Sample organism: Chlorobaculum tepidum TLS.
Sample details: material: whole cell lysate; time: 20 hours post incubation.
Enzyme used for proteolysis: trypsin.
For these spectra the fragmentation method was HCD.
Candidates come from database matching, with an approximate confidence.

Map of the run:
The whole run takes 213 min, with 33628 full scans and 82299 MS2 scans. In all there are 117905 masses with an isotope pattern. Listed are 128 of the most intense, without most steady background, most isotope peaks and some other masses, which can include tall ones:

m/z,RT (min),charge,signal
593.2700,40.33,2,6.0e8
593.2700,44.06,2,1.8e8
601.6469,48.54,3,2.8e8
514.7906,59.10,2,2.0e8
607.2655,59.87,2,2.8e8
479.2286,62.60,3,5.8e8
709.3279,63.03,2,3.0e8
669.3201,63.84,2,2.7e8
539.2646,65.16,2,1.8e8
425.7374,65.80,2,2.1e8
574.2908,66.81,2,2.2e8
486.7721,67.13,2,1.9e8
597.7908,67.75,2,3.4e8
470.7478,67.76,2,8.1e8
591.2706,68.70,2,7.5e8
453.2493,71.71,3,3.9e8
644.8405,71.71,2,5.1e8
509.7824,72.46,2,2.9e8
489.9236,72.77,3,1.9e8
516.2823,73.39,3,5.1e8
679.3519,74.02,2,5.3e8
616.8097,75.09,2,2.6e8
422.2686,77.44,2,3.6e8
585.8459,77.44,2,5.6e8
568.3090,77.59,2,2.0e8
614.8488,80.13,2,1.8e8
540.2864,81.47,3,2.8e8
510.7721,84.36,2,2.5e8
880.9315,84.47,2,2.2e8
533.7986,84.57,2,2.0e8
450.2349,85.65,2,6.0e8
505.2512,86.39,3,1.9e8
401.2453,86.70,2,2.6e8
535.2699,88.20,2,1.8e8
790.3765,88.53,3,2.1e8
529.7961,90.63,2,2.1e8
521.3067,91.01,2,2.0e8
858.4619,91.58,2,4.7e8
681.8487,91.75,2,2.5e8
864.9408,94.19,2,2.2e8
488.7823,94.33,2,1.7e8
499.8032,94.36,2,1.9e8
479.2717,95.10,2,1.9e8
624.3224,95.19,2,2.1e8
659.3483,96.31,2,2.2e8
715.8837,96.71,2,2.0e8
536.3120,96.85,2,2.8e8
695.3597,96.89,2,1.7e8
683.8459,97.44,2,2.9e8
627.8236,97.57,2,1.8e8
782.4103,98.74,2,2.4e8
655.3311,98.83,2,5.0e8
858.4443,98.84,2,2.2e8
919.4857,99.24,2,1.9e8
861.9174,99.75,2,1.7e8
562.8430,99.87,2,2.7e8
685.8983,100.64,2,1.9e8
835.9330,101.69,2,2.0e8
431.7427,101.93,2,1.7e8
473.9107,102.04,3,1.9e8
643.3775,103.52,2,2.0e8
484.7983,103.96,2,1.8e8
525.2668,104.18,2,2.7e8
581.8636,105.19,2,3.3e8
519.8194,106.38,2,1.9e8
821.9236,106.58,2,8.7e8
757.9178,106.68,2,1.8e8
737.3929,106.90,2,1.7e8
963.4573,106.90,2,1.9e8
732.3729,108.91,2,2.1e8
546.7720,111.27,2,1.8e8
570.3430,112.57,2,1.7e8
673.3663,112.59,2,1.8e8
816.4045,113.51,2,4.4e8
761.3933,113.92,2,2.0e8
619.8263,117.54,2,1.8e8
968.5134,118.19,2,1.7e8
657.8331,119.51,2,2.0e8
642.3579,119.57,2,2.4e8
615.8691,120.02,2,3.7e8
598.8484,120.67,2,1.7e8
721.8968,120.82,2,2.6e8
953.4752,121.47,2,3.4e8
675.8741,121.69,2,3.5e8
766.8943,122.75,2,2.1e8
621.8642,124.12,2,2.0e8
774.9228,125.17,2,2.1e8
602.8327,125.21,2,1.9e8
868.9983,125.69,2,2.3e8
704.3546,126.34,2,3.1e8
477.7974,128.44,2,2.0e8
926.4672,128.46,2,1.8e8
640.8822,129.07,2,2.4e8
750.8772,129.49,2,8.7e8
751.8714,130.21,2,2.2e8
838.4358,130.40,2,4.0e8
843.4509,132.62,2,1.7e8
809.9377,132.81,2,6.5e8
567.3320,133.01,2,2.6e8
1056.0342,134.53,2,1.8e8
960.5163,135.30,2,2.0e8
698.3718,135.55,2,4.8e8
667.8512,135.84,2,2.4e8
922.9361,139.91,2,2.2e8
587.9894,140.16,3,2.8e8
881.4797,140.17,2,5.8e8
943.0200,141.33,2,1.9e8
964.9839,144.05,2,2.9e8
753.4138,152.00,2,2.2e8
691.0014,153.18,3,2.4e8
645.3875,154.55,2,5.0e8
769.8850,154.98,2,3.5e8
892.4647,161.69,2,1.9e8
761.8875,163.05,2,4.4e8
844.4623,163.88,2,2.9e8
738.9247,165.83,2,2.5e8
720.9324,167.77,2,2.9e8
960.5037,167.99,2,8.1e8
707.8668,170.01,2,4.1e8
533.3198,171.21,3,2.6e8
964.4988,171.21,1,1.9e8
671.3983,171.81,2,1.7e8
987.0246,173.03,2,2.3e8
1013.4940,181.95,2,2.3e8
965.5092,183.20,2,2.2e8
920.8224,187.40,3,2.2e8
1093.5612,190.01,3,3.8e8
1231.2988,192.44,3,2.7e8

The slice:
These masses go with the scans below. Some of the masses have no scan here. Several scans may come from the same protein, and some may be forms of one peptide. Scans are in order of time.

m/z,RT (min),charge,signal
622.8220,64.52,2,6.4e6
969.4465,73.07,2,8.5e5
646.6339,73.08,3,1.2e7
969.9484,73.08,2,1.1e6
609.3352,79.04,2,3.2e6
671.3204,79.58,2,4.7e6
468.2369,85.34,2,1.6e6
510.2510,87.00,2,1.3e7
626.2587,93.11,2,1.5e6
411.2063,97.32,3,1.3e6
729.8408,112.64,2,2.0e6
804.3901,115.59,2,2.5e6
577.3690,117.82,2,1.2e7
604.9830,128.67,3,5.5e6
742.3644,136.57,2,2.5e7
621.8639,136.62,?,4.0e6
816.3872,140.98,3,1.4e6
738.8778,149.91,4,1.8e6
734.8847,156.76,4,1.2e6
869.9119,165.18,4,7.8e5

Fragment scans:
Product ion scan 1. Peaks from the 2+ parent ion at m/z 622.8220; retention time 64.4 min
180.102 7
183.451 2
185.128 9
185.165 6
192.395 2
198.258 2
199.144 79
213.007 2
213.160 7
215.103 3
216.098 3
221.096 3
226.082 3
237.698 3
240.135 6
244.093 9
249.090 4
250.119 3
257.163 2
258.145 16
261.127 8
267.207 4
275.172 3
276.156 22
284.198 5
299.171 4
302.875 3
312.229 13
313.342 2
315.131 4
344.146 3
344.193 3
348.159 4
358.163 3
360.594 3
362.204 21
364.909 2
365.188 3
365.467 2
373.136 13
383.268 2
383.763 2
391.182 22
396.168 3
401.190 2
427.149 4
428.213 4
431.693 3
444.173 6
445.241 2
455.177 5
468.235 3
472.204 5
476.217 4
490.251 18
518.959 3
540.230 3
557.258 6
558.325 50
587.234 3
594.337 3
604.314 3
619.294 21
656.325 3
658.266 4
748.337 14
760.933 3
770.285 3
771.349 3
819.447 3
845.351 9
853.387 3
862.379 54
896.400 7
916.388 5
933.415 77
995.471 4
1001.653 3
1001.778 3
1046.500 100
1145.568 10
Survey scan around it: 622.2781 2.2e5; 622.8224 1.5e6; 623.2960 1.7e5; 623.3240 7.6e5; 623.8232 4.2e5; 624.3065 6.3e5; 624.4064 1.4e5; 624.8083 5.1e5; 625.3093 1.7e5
Rank 1: VVLANEEVDEK
Reliability: 99%
Other candidates: n/a
Source protein: Leucine--tRNA ligase (leuS, Q8KBY2)
Matched peaks: internal-LA at 185.128, internal-VL-CO at 185.165, b2 at 199.144, internal-VL at 213.160, internal-VD at 215.103, internal-NE-CO at 216.098, internal-NE-H2O at 226.082, internal-NE at 244.093, y2-H2O at 258.145, y2 at 276.156, internal-VLA at 284.198, internal-LAN at 299.171, b3 at 312.229, internal-ANE at 315.131, internal-EVD at 344.146, internal-EEV at 358.163, internal-NEE at 373.136, b4 at 383.268, y3 at 391.182, internal-LANE at 428.213, y7²⁺ at 431.693, internal-ANEE at 444.173, internal-NEEV at 472.204, y4 at 490.251, y5 at 619.294, y6 at 748.337, y7-NH3 at 845.351, y7 at 862.379, y8-NH3 at 916.388, y8 at 933.415, y9 at 1046.500, y10 at 1145.568

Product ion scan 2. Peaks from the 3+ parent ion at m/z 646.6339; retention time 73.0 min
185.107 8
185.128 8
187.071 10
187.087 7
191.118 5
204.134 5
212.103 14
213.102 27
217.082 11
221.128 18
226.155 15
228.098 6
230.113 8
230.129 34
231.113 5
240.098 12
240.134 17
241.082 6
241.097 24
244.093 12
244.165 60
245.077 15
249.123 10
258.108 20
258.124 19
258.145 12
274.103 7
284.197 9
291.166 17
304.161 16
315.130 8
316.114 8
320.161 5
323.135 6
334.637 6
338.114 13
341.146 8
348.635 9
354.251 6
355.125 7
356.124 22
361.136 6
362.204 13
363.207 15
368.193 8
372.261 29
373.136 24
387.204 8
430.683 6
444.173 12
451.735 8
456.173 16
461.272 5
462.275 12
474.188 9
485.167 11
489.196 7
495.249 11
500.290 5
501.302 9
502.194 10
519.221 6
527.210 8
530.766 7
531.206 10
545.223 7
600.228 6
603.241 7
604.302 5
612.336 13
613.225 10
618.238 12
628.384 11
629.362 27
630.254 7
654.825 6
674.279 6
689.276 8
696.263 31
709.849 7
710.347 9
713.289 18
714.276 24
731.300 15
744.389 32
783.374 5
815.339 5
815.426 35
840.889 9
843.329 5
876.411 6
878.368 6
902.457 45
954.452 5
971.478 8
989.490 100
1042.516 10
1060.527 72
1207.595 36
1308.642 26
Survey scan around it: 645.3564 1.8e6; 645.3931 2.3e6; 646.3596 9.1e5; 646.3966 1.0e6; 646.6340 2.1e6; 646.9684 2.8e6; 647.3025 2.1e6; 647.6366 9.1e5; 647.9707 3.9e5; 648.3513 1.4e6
Rank 1: WADEQTFASSADQEKPK
Reliability: 99%
Other candidates: n/a
Source protein: Leucine--tRNA ligase (leuS, Q8KBY2)
Matched peaks: internal-AD at 187.071, internal-QT-H2O at 212.103, internal-DE-CO at 217.082, internal-TF-CO at 221.128, y2-H2O at 226.155, internal-QT at 230.113, a2 at 230.129, internal-TF-H2O at 231.113, internal-EQ-H2O at 240.098, internal-EK-H2O at 240.134, internal-DQ at 244.093, y2 at 244.165, internal-DE at 245.077, internal-TF at 249.123, internal-EQ at 258.108, b2 at 258.124, internal-EK at 258.145, internal-SAD at 274.103, internal-ADQ at 315.130, internal-ADE at 316.114, internal-TFA at 320.161, y3-H2O at 354.251, internal-DEQ-H2O at 355.125, internal-SSAD at 361.136, y3 at 372.261, internal-DEQ at 373.136, internal-ADEQ at 444.173, y8²⁺ at 451.735, y9²⁺ at 495.249, y4 at 501.302, b4 at 502.194, y10²⁺ at 530.766, y11²⁺ at 604.302, y5-NH3 at 612.336, b5-NH3 at 613.225, y5 at 629.362, b5 at 630.254, y12²⁺ at 654.825, y13-H2O²⁺ at 709.849, y13-NH3²⁺ at 710.347, b6-H2O at 713.289, b6-NH3 at 714.276, b6 at 731.300, y6 at 744.389, y14²⁺ at 783.374, y7 at 815.426, y15²⁺ at 840.889, y16²⁺ at 876.411, b7 at 878.368, y8 at 902.457, y9-H2O at 971.478, y9 at 989.490, y10-H2O at 1042.516, y10 at 1060.527, y11 at 1207.595, y12 at 1308.642

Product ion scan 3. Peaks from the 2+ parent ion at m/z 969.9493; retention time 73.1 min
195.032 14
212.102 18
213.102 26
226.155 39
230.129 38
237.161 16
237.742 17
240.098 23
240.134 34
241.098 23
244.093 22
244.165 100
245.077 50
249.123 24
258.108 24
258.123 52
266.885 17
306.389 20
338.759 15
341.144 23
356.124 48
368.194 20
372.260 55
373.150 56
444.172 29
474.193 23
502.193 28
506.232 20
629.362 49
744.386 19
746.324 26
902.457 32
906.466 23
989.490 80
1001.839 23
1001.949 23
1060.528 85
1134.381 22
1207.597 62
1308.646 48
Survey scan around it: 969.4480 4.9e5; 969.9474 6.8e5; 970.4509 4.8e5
Rank 1: WADEQTFASSADQEKPK with an M+1 precursor
Reliability: 99%
Other candidates: n/a
Source protein: Leucine--tRNA ligase (leuS, Q8KBY2)
Matched peaks: y2-H2O at 226.155, a2 at 230.129, internal-EQ-H2O at 240.098, internal-DQ at 244.093, y2 at 244.165, internal-DE at 245.077, internal-TF at 249.123, internal-EQ at 258.108, b2 at 258.123, y3 at 372.260, b3 at 373.150, internal-ADEQ at 444.172, b4 at 502.193, y5 at 629.362, y6 at 744.386, y8 at 902.457, y9 at 989.490, y10 at 1060.528, y11 at 1207.597, y12 at 1308.646

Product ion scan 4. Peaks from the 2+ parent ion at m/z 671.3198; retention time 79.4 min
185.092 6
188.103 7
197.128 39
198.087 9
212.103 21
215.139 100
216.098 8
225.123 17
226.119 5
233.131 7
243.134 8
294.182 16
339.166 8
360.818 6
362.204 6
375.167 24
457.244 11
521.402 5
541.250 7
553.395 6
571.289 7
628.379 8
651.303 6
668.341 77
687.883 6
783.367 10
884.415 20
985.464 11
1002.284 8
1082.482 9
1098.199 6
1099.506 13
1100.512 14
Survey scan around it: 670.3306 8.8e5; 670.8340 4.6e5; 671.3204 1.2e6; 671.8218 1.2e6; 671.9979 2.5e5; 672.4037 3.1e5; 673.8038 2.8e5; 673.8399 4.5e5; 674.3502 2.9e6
Rank 1: EINTTDPNYFK
Reliability: 99%
Other candidates: n/a
Source protein: Leucine--tRNA ligase (leuS, Q8KBY2)
Matched peaks: internal-NT-CO at 188.103, internal-NT-H2O at 198.087, internal-PN at 212.103, a2 at 215.139, internal-NT at 216.098, b2-H2O at 225.123, b2 at 243.134, y2 at 294.182, b3-H2O at 339.166, internal-PNY at 375.167, y3 at 457.244, y9-H2O²⁺ at 541.250, y4 at 571.289, y5 at 668.341, y6 at 783.367, y7 at 884.415, y8 at 985.464, y9-NH3 at 1082.482, y9 at 1099.506, y9 M+1 at 1100.512

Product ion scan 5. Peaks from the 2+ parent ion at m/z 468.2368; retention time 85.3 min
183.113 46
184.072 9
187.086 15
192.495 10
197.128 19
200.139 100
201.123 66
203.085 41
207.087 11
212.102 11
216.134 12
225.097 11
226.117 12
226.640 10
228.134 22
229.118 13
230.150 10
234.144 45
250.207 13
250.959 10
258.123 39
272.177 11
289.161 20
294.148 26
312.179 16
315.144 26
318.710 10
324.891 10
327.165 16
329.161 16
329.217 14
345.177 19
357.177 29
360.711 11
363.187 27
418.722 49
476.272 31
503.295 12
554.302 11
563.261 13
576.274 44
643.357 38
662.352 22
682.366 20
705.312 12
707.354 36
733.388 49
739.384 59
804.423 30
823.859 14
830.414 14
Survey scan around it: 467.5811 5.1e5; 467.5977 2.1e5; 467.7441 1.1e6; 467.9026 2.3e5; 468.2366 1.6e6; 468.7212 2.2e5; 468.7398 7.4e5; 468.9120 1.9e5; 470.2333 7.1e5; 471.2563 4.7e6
Rank 1: MAAWLESK
Reliability: 99%
Other candidates: n/a
Source protein: Leucine--tRNA ligase (leuS, Q8KBY2)
Matched peaks: b2 at 203.085, y2-H2O at 216.134, y2 at 234.144, internal-AAW at 329.161, y3-H2O at 345.177, y3 at 363.187, y4 at 476.272, y5 at 662.352, y6 at 733.388, y7 at 804.423

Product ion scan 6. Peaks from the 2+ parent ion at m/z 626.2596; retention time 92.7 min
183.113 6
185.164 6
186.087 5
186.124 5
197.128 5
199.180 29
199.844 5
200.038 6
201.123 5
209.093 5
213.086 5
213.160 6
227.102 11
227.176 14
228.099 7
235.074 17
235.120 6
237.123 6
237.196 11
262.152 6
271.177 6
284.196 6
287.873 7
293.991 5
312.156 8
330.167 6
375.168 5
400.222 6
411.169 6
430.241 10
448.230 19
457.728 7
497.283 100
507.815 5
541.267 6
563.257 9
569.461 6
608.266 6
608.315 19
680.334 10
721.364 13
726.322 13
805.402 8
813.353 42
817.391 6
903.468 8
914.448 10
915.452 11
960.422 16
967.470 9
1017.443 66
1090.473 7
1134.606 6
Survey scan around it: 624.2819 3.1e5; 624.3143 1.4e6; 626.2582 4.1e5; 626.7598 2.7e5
Rank 1: SM[Oxidation]GFSYDWSR
Reliability: 99%
Other candidates: n/a
Source protein: Leucine--tRNA ligase (leuS, Q8KBY2)
Matched peaks: b3-CH4SO at 228.099, b2 at 235.074, y2 at 262.152, b4-CH4SO at 375.168, y3 at 448.230, y4 at 563.257, y5 at 726.322, y6 at 813.353, y7 at 960.422, y8 at 1017.443

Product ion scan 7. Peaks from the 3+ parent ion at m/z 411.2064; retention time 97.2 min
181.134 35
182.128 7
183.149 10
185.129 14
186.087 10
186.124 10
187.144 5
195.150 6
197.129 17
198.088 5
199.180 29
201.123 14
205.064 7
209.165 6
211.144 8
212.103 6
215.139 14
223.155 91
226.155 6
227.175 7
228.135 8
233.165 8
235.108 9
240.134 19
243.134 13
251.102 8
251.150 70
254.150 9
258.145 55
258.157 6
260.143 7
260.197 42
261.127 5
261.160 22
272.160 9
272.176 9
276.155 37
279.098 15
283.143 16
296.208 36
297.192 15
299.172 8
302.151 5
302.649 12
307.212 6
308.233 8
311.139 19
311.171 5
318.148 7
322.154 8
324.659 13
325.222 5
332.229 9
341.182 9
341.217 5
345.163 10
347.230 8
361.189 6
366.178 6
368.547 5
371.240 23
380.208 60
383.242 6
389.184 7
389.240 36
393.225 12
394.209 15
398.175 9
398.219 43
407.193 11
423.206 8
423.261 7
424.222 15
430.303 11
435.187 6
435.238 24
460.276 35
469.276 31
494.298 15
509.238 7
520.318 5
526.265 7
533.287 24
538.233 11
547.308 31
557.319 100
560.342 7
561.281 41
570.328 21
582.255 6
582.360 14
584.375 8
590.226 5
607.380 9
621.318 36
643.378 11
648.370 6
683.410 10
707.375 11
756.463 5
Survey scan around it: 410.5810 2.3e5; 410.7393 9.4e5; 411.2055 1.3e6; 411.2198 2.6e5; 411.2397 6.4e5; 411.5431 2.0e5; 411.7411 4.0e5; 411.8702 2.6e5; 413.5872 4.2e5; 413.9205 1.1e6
Rank 1: MKYDFSALEK
Reliability: 90%
Other candidates: n/a
Source protein: Leucine--tRNA ligase (leuS, Q8KBY2)
Matched peaks: y2-H2O at 258.145, b2 at 260.143, y2 at 276.155, y3 at 389.240, b3 at 423.206, y4 at 460.276, b4 at 538.233, y5 at 547.308

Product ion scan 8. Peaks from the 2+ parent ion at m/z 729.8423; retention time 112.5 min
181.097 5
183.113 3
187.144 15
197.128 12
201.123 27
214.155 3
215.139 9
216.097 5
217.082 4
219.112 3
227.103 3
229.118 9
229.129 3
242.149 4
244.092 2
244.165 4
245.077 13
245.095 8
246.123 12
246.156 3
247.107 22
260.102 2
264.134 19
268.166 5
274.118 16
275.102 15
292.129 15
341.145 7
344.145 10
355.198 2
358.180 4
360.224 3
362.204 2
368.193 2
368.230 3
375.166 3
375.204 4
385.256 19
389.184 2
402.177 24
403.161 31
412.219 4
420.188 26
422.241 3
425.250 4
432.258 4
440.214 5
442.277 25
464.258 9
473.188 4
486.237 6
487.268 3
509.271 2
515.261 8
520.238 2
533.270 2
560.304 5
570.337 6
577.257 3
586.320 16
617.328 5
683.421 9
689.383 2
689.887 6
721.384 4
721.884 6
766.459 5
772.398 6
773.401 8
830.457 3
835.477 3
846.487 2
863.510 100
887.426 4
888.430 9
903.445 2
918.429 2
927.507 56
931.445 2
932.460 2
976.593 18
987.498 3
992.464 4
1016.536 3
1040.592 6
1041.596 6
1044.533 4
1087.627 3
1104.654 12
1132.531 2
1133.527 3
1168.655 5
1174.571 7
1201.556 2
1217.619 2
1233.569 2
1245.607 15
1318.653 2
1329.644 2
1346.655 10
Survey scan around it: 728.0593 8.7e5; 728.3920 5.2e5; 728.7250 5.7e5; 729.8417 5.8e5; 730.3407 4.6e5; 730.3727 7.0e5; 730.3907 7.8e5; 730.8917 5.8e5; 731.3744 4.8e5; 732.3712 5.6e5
Rank 1: DLDEVDWPENVK
Reliability: 90%
Other candidates: n/a
Source protein: Leucine--tRNA ligase (leuS, Q8KBY2)
Matched peaks: a2 at 201.123, b2 at 229.118, b3 at 344.145, y3 at 360.224, b4 at 473.188, y5 at 586.320, y6 at 772.398, y7 at 887.426
Further peaks fit a co-eluting peptide: QYQLPM[Oxidation]LQPVAR (2+, m/z 730.39): y2 at 246.156, b2 at 292.129, b3 at 420.188, y4 at 442.277, b4 at 533.270, y5 at 570.337, y6 at 683.421, y7 at 830.457, y8 at 927.507, y9 at 1040.592, y10 at 1168.655

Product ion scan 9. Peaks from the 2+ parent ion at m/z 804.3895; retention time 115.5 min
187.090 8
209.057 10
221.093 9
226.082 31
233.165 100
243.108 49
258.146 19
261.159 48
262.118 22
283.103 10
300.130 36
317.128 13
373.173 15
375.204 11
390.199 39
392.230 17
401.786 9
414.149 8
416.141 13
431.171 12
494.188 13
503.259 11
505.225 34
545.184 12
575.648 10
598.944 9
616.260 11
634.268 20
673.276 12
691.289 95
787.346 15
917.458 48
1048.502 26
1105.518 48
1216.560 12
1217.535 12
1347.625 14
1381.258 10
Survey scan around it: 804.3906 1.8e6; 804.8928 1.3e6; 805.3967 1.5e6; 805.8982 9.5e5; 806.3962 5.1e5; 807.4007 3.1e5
Rank 1: LFNQGMILGEDNEK
Reliability: 99%
Other candidates: n/a
Source protein: Leucine--tRNA ligase (leuS, Q8KBY2)
Matched peaks: a2 at 233.165, internal-NQ at 243.108, y2-H2O at 258.146, b2 at 261.159, internal-FN at 262.118, internal-NQG at 300.130, internal-QGM at 317.128, y3-NH3 at 373.173, b3 at 375.204, y3 at 390.199, internal-GEDN at 416.141, internal-NQGM at 431.171, b4 at 503.259, y4 at 505.225, y5-H2O at 616.260, y5 at 634.268, y6-H2O at 673.276, y6 at 691.289, y7-NH3 at 787.346, y8 at 917.458, y9 at 1048.502, y10 at 1105.518, y11-NH3 at 1216.560, y12 at 1347.625

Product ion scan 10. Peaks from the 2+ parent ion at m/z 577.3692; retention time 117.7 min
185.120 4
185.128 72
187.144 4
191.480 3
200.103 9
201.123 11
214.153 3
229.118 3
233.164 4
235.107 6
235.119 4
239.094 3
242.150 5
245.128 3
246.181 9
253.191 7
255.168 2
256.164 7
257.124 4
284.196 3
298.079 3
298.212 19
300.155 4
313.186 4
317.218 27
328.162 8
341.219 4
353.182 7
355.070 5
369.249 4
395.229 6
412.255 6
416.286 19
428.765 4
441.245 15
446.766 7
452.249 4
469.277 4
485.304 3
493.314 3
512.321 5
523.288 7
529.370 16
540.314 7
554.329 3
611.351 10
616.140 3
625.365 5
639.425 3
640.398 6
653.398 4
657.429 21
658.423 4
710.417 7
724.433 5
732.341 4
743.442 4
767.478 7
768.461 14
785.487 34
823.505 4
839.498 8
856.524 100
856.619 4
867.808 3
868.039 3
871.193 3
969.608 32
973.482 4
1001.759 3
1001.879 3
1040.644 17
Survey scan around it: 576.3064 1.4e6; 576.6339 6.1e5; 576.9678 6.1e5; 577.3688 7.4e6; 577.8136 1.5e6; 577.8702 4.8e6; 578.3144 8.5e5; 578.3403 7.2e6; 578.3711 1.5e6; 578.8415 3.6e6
Rank 1: LAIAQQLVAVK
Reliability: 99%
Other candidates: n/a
Source protein: Leucine--tRNA ligase (leuS, Q8KBY2)
Matched peaks: b2 at 185.128, internal-AQ at 200.103, internal-QL-CO at 214.153, internal-QL at 242.150, y2 at 246.181, internal-AIA at 256.164, internal-QQ at 257.124, internal-LVA at 284.196, b3 at 298.212, internal-IAQ at 313.186, y3 at 317.218, internal-AQQ at 328.162, internal-QLV at 341.219, b4 at 369.249, internal-QLVA at 412.255, y4 at 416.286, y8²⁺ at 428.765, internal-IAQQ at 441.245, internal-QQLV at 469.277, y9²⁺ at 485.304, y5 at 529.370, b6 at 625.365, y6-NH3 at 640.398, y6 at 657.429, y7-NH3 at 768.461, y7 at 785.487, y8-NH3 at 839.498, y8 at 856.524, y9 at 969.608, y10 at 1040.644

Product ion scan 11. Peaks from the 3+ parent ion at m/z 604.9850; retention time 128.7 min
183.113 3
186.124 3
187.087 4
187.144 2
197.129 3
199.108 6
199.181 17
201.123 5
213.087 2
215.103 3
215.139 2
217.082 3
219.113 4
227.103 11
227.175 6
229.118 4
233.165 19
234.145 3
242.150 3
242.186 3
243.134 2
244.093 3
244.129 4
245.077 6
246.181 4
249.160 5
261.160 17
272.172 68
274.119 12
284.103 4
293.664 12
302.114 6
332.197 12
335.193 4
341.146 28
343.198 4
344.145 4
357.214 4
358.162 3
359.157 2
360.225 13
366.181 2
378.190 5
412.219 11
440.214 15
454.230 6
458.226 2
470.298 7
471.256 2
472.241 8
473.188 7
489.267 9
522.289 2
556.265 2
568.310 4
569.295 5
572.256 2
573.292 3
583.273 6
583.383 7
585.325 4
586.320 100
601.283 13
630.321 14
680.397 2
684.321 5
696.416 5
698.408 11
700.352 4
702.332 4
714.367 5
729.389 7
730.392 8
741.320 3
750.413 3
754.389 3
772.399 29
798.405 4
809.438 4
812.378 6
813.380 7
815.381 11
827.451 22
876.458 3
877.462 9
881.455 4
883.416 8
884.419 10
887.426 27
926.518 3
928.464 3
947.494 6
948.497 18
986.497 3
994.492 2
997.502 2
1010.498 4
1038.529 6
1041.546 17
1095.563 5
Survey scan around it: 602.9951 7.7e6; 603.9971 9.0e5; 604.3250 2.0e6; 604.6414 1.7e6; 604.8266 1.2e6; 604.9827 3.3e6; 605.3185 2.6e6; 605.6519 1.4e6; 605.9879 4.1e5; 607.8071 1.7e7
Relative to scan 8, the neutral mass is about 354.26 Da heavier. Shared peaks include that scan's y3, y5, y6 and y7. Moved by the same mass: that scan's b2 to 583.383 (b5 here), b3 to 698.408 (b6 here), b4 to 827.451 (b7 here).
Rank 1: LLKDLDEVDWPENVK
Reliability: 99%
Other candidates: n/a
Source protein: Leucine--tRNA ligase (leuS, Q8KBY2)
Matched peaks: a2 at 199.181, b2 at 227.175, y2 at 246.181, y5²⁺ at 293.664, internal-PEN at 341.146, y3-NH3 at 343.198, internal-DLD at 344.145, internal-LKD at 357.214, internal-LDE at 358.162, y3 at 360.225, y6-NH3²⁺ at 378.190, internal-PENV at 440.214, b4 at 470.298, y4-H2O at 471.256, y4-NH3 at 472.241, internal-DLDE at 473.188, y4 at 489.267, y5-H2O at 568.310, y5-NH3 at 569.295, b5 at 583.383, y5 at 586.320, b6-H2O at 680.397, b6 at 698.408, y6-H2O at 754.389, y6 at 772.399, b7-H2O at 809.438, b7 at 827.451, y7 at 887.426, b8 at 926.518, y8 at 986.497, b9 at 1041.546
Further peaks fit a co-eluting peptide: IFAFVGSVDPR (2+, m/z 604.33): b2 at 261.160, y2 at 272.172, b3 at 332.197, y6 at 630.321, y7 at 729.389, y8 at 876.458, y9 at 947.494

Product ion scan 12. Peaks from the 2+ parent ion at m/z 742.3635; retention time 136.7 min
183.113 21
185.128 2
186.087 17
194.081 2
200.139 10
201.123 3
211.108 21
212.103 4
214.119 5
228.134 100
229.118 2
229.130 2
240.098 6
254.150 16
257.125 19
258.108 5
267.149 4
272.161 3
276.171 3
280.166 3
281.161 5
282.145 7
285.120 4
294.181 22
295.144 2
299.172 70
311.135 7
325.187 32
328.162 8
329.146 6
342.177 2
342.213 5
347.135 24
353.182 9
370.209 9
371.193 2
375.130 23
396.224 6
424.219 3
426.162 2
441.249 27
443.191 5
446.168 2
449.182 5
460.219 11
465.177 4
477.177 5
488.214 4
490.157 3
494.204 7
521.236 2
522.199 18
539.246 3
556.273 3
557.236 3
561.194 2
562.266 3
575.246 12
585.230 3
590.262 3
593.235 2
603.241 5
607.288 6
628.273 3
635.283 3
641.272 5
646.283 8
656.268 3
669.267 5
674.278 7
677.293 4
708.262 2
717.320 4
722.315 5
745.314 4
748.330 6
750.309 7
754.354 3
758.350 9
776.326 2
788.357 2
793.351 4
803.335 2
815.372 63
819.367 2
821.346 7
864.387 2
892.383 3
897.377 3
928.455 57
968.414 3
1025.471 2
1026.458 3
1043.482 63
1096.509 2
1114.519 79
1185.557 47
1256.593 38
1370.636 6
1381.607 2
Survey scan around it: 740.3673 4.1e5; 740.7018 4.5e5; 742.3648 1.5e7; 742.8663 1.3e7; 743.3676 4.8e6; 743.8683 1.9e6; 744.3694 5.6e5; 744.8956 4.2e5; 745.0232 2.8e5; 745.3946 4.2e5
Rank 1: none found

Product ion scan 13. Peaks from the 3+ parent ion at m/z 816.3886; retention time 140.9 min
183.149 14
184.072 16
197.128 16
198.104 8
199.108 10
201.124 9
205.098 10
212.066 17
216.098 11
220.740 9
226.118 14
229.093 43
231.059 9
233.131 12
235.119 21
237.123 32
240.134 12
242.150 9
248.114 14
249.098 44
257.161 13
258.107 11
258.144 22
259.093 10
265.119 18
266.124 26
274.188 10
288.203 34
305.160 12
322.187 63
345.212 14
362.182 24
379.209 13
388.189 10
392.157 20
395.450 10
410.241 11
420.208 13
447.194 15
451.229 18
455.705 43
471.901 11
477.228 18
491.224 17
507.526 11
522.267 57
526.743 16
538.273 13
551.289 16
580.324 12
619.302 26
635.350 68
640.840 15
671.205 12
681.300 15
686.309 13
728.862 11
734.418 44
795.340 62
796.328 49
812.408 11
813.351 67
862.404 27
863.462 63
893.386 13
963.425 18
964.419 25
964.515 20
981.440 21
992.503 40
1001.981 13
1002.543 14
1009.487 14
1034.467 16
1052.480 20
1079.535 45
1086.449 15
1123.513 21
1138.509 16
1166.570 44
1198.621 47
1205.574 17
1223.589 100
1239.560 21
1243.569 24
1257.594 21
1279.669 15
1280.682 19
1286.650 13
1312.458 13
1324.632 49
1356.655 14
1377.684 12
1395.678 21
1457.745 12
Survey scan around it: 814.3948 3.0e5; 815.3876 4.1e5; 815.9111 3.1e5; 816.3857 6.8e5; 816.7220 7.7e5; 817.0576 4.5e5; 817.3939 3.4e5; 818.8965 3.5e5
Rank 1: QHIGFDDPAAATGSSEEVLAEFR
Reliability: 99%
Other candidates: n/a
Source protein: Arsenate reductase (arsC, Q8KBQ9)
Matched peaks: internal-GF at 205.098, y3²⁺ at 226.118, internal-DD at 231.059, internal-PAA at 240.134, b2-H2O at 248.114, b2-NH3 at 249.098, internal-EE at 259.093, b2 at 266.124, y2-NH3 at 305.160, y2 at 322.187, b3-NH3 at 362.182, b3 at 379.209, b8-NH3²⁺ at 447.194, y3 at 451.229, b8²⁺ at 455.705, b9²⁺ at 491.224, y4 at 522.267, b10²⁺ at 526.743, y5 at 635.350, b6-NH3 at 681.300, y6 at 734.418, b7-H2O at 795.340, b7-NH3 at 796.328, b7 at 813.351, y7 at 863.462, b8-NH3 at 893.386, b9-H2O at 963.425, b9-NH3 at 964.419, b9 at 981.440, y8 at 992.503, b10-H2O at 1034.467, b10 at 1052.480, y9 at 1079.535, b11 at 1123.513, y10 at 1166.570, y11-H2O at 1205.574, y11 at 1223.589, y12 at 1324.632, y13 at 1395.678

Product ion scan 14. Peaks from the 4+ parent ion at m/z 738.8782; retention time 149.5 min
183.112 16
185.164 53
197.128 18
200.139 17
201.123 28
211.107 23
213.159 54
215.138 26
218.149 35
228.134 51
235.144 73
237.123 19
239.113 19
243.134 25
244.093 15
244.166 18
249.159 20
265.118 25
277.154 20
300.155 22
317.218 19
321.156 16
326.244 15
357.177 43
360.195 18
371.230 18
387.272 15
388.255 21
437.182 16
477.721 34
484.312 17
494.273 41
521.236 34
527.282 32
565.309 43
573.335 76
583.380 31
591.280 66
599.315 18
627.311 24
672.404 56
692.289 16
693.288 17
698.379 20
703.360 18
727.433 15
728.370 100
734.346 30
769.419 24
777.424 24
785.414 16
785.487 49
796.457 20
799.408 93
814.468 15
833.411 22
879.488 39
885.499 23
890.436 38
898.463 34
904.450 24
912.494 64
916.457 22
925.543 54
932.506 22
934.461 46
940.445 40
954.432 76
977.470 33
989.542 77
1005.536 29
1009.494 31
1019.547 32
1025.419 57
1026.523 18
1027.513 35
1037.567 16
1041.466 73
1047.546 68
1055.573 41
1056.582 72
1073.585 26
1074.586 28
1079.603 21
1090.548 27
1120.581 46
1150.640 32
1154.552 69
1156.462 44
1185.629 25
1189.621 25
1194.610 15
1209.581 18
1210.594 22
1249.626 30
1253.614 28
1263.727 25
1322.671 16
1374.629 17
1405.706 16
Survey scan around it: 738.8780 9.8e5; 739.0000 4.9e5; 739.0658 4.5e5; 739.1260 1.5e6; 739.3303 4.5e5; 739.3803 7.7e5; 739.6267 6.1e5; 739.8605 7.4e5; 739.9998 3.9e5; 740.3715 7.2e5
Rank 1: VYTTRPDTLFGATYLVISPEHPM[Oxidation]AEK
Reliability: 85%
Other candidates: something unlisted 15%
Source protein: Leucine--tRNA ligase (leuS, Q8KBY2)
Matched peaks: a2 at 235.144, internal-LVI at 326.244, y8²⁺ at 477.721, y9²⁺ at 521.236, y5-CH4SO at 527.282, y5 at 591.280, y11²⁺ at 627.311, b13-H2O²⁺ at 703.360, b7 at 833.411, y8-CH4SO at 890.436, b8-H2O at 916.457, b8 at 934.461, y8 at 954.432, y9-CH4SO at 977.470, a9 at 1019.547, y9 at 1041.466, b9 at 1047.546, y10-CH4SO at 1090.548, y10 at 1154.552, y11-CH4SO at 1189.621, b10 at 1194.610, y11 at 1253.614, b12 at 1322.671, b13-H2O at 1405.706

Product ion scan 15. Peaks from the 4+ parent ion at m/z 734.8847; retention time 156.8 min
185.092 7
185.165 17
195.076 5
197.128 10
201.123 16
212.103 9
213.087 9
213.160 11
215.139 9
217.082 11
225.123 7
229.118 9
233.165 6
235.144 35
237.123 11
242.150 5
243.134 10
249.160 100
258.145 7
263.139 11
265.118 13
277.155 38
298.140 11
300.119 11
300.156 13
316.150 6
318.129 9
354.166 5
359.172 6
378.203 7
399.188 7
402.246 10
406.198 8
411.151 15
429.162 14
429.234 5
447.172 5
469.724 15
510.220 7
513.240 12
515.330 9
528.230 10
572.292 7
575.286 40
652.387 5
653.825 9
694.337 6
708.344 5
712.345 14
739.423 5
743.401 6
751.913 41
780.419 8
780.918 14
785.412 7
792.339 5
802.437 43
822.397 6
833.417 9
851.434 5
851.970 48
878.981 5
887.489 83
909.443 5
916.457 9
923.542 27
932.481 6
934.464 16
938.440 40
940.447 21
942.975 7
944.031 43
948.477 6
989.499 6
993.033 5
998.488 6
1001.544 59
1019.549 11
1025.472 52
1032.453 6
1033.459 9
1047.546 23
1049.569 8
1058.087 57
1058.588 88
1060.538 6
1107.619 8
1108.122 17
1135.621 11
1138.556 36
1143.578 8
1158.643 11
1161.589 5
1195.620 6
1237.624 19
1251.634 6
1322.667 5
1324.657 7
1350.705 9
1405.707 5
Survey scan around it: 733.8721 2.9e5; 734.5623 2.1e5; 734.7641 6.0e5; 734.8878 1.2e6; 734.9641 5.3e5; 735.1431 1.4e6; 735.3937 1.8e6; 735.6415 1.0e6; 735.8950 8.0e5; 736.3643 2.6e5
Against scan 14, the neutral mass is about 15.97 Da lighter. The peaks in common include that scan's b7, b8, b9 and b12. Moved by the same mass, divided by the ion's charge: that scan's y8 to 938.440, y8²⁺ to 469.724, y9 to 1025.472, y9²⁺ to 513.240, y10 to 1138.556.
Rank 1: VYTTRPDTLFGATYLVISPEHPMAEK
Reliability: 90%
Other candidates: n/a
Source protein: Leucine--tRNA ligase (leuS, Q8KBY2)
Matched peaks: a2 at 235.144, y2-H2O at 258.145, b2 at 263.139, internal-TYL at 378.203, y8²⁺ at 469.724, y9²⁺ at 513.240, y5 at 575.286, y6-H2O at 694.337, y6 at 712.345, b7 at 833.417, b8-H2O at 916.457, b8 at 934.464, y8 at 938.440, a9 at 1019.549, y9 at 1025.472, b9 at 1047.546, y10 at 1138.556, y11 at 1237.624, b11 at 1251.634, b12 at 1322.667, y12 at 1350.705, b13-H2O at 1405.707

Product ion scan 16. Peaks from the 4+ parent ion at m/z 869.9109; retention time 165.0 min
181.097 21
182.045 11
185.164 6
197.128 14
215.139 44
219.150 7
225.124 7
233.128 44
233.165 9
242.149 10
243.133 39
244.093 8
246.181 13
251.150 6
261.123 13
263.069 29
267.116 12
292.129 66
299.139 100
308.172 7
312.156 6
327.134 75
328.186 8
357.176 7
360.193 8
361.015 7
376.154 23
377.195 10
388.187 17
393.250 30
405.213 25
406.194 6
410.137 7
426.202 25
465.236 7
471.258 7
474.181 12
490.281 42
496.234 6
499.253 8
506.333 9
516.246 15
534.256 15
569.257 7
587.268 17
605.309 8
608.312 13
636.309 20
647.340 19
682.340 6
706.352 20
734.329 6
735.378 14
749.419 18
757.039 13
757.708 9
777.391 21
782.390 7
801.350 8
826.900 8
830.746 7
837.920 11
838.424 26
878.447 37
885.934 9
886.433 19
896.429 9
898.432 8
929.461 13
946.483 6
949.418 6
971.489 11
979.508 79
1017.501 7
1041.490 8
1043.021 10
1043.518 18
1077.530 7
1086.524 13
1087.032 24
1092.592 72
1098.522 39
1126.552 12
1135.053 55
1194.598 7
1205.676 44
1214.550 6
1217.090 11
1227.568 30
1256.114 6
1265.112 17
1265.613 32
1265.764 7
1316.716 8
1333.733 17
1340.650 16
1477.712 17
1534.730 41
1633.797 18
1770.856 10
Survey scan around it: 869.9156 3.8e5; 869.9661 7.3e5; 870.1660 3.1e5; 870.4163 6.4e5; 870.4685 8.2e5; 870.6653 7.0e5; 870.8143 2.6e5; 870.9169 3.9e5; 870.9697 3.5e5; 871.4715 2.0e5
Rank 1: YYVLDM[Oxidation]FPYPSGSGLHVGHLEGYTATDIMAR
Reliability: 99%
Other candidates: n/a
Source protein: Leucine--tRNA ligase (leuS, Q8KBY2)
Matched peaks: a2 at 299.139, internal-GLH at 308.172, b2 at 327.134, internal-VLD at 328.186, internal-LDM[Oxidation] at 376.154, y3 at 377.195, internal-DM[Oxidation]F at 410.137, b3 at 426.202, y4 at 490.281, internal-PSGSGL at 499.253, y5 at 605.309, y6 at 706.352, y22³⁺ at 757.039, y7 at 777.391, b6 at 801.350, y8 at 878.447, y16²⁺ at 885.934, y16²⁺ M+1 at 886.433, y20²⁺ at 1043.021, y20²⁺ M+1 at 1043.518, y21-H2O²⁺ at 1077.530, y21²⁺ at 1086.524, y21²⁺ M+1 at 1087.032, y10 at 1098.522, y22²⁺ at 1135.053, y11 at 1227.568, y24-H2O²⁺ at 1256.114, y24²⁺ at 1265.112, y24²⁺ M+1 at 1265.613, y12 at 1340.650, y13 at 1477.712, y14 at 1534.730, y15 at 1633.797, y16 at 1770.856
Further peaks fit a co-eluting peptide: ELYQLLTENEIFVK (2+, m/z 869.97): b2 at 243.133, y2 at 246.181, y3 at 393.250, b3 at 406.194, y4 at 506.333, b4 at 534.256, b5 at 647.340, y6 at 749.419, y8 at 979.508, y9 at 1092.592, y10 at 1205.676, y11 at 1333.733

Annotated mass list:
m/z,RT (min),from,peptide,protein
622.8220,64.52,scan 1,VVLANEEVDEK,leuS
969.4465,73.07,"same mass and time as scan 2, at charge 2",WADEQTFASSADQEKPK,leuS
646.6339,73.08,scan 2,WADEQTFASSADQEKPK,leuS
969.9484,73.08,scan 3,WADEQTFASSADQEKPK with an M+1 precursor,leuS
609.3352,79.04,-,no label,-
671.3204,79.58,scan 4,EINTTDPNYFK,leuS
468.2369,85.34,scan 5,MAAWLESK,leuS
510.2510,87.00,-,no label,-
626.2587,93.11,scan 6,SM[Oxidation]GFSYDWSR,leuS
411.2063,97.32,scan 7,MKYDFSALEK,leuS
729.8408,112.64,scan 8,DLDEVDWPENVK,leuS
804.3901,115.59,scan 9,LFNQGMILGEDNEK,leuS
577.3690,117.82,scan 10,LAIAQQLVAVK,leuS
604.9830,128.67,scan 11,LLKDLDEVDWPENVK,leuS
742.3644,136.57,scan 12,no label,-
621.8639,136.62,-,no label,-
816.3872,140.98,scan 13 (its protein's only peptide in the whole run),QHIGFDDPAAATGSSEEVLAEFR,arsC (rests on one peptide)
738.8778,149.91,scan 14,VYTTRPDTLFGATYLVISPEHPM[Oxidation]AEK,leuS
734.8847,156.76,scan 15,VYTTRPDTLFGATYLVISPEHPMAEK,leuS
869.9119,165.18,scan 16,YYVLDM[Oxidation]FPYPSGSGLHVGHLEGYTATDIMAR,leuS

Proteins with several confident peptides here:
- Scans 1, 2, 3, 4, 5, 6, 7, 8, 9, 10, 11, 14, 15 and 16: 12 peptides of Leucine--tRNA ligase (leuS, Q8KBY2). These scans cover residues 1-10, 16-63, 113-133, 163-173, 199-213, 241-277, 398-405 and 563-576 of its 807 residues.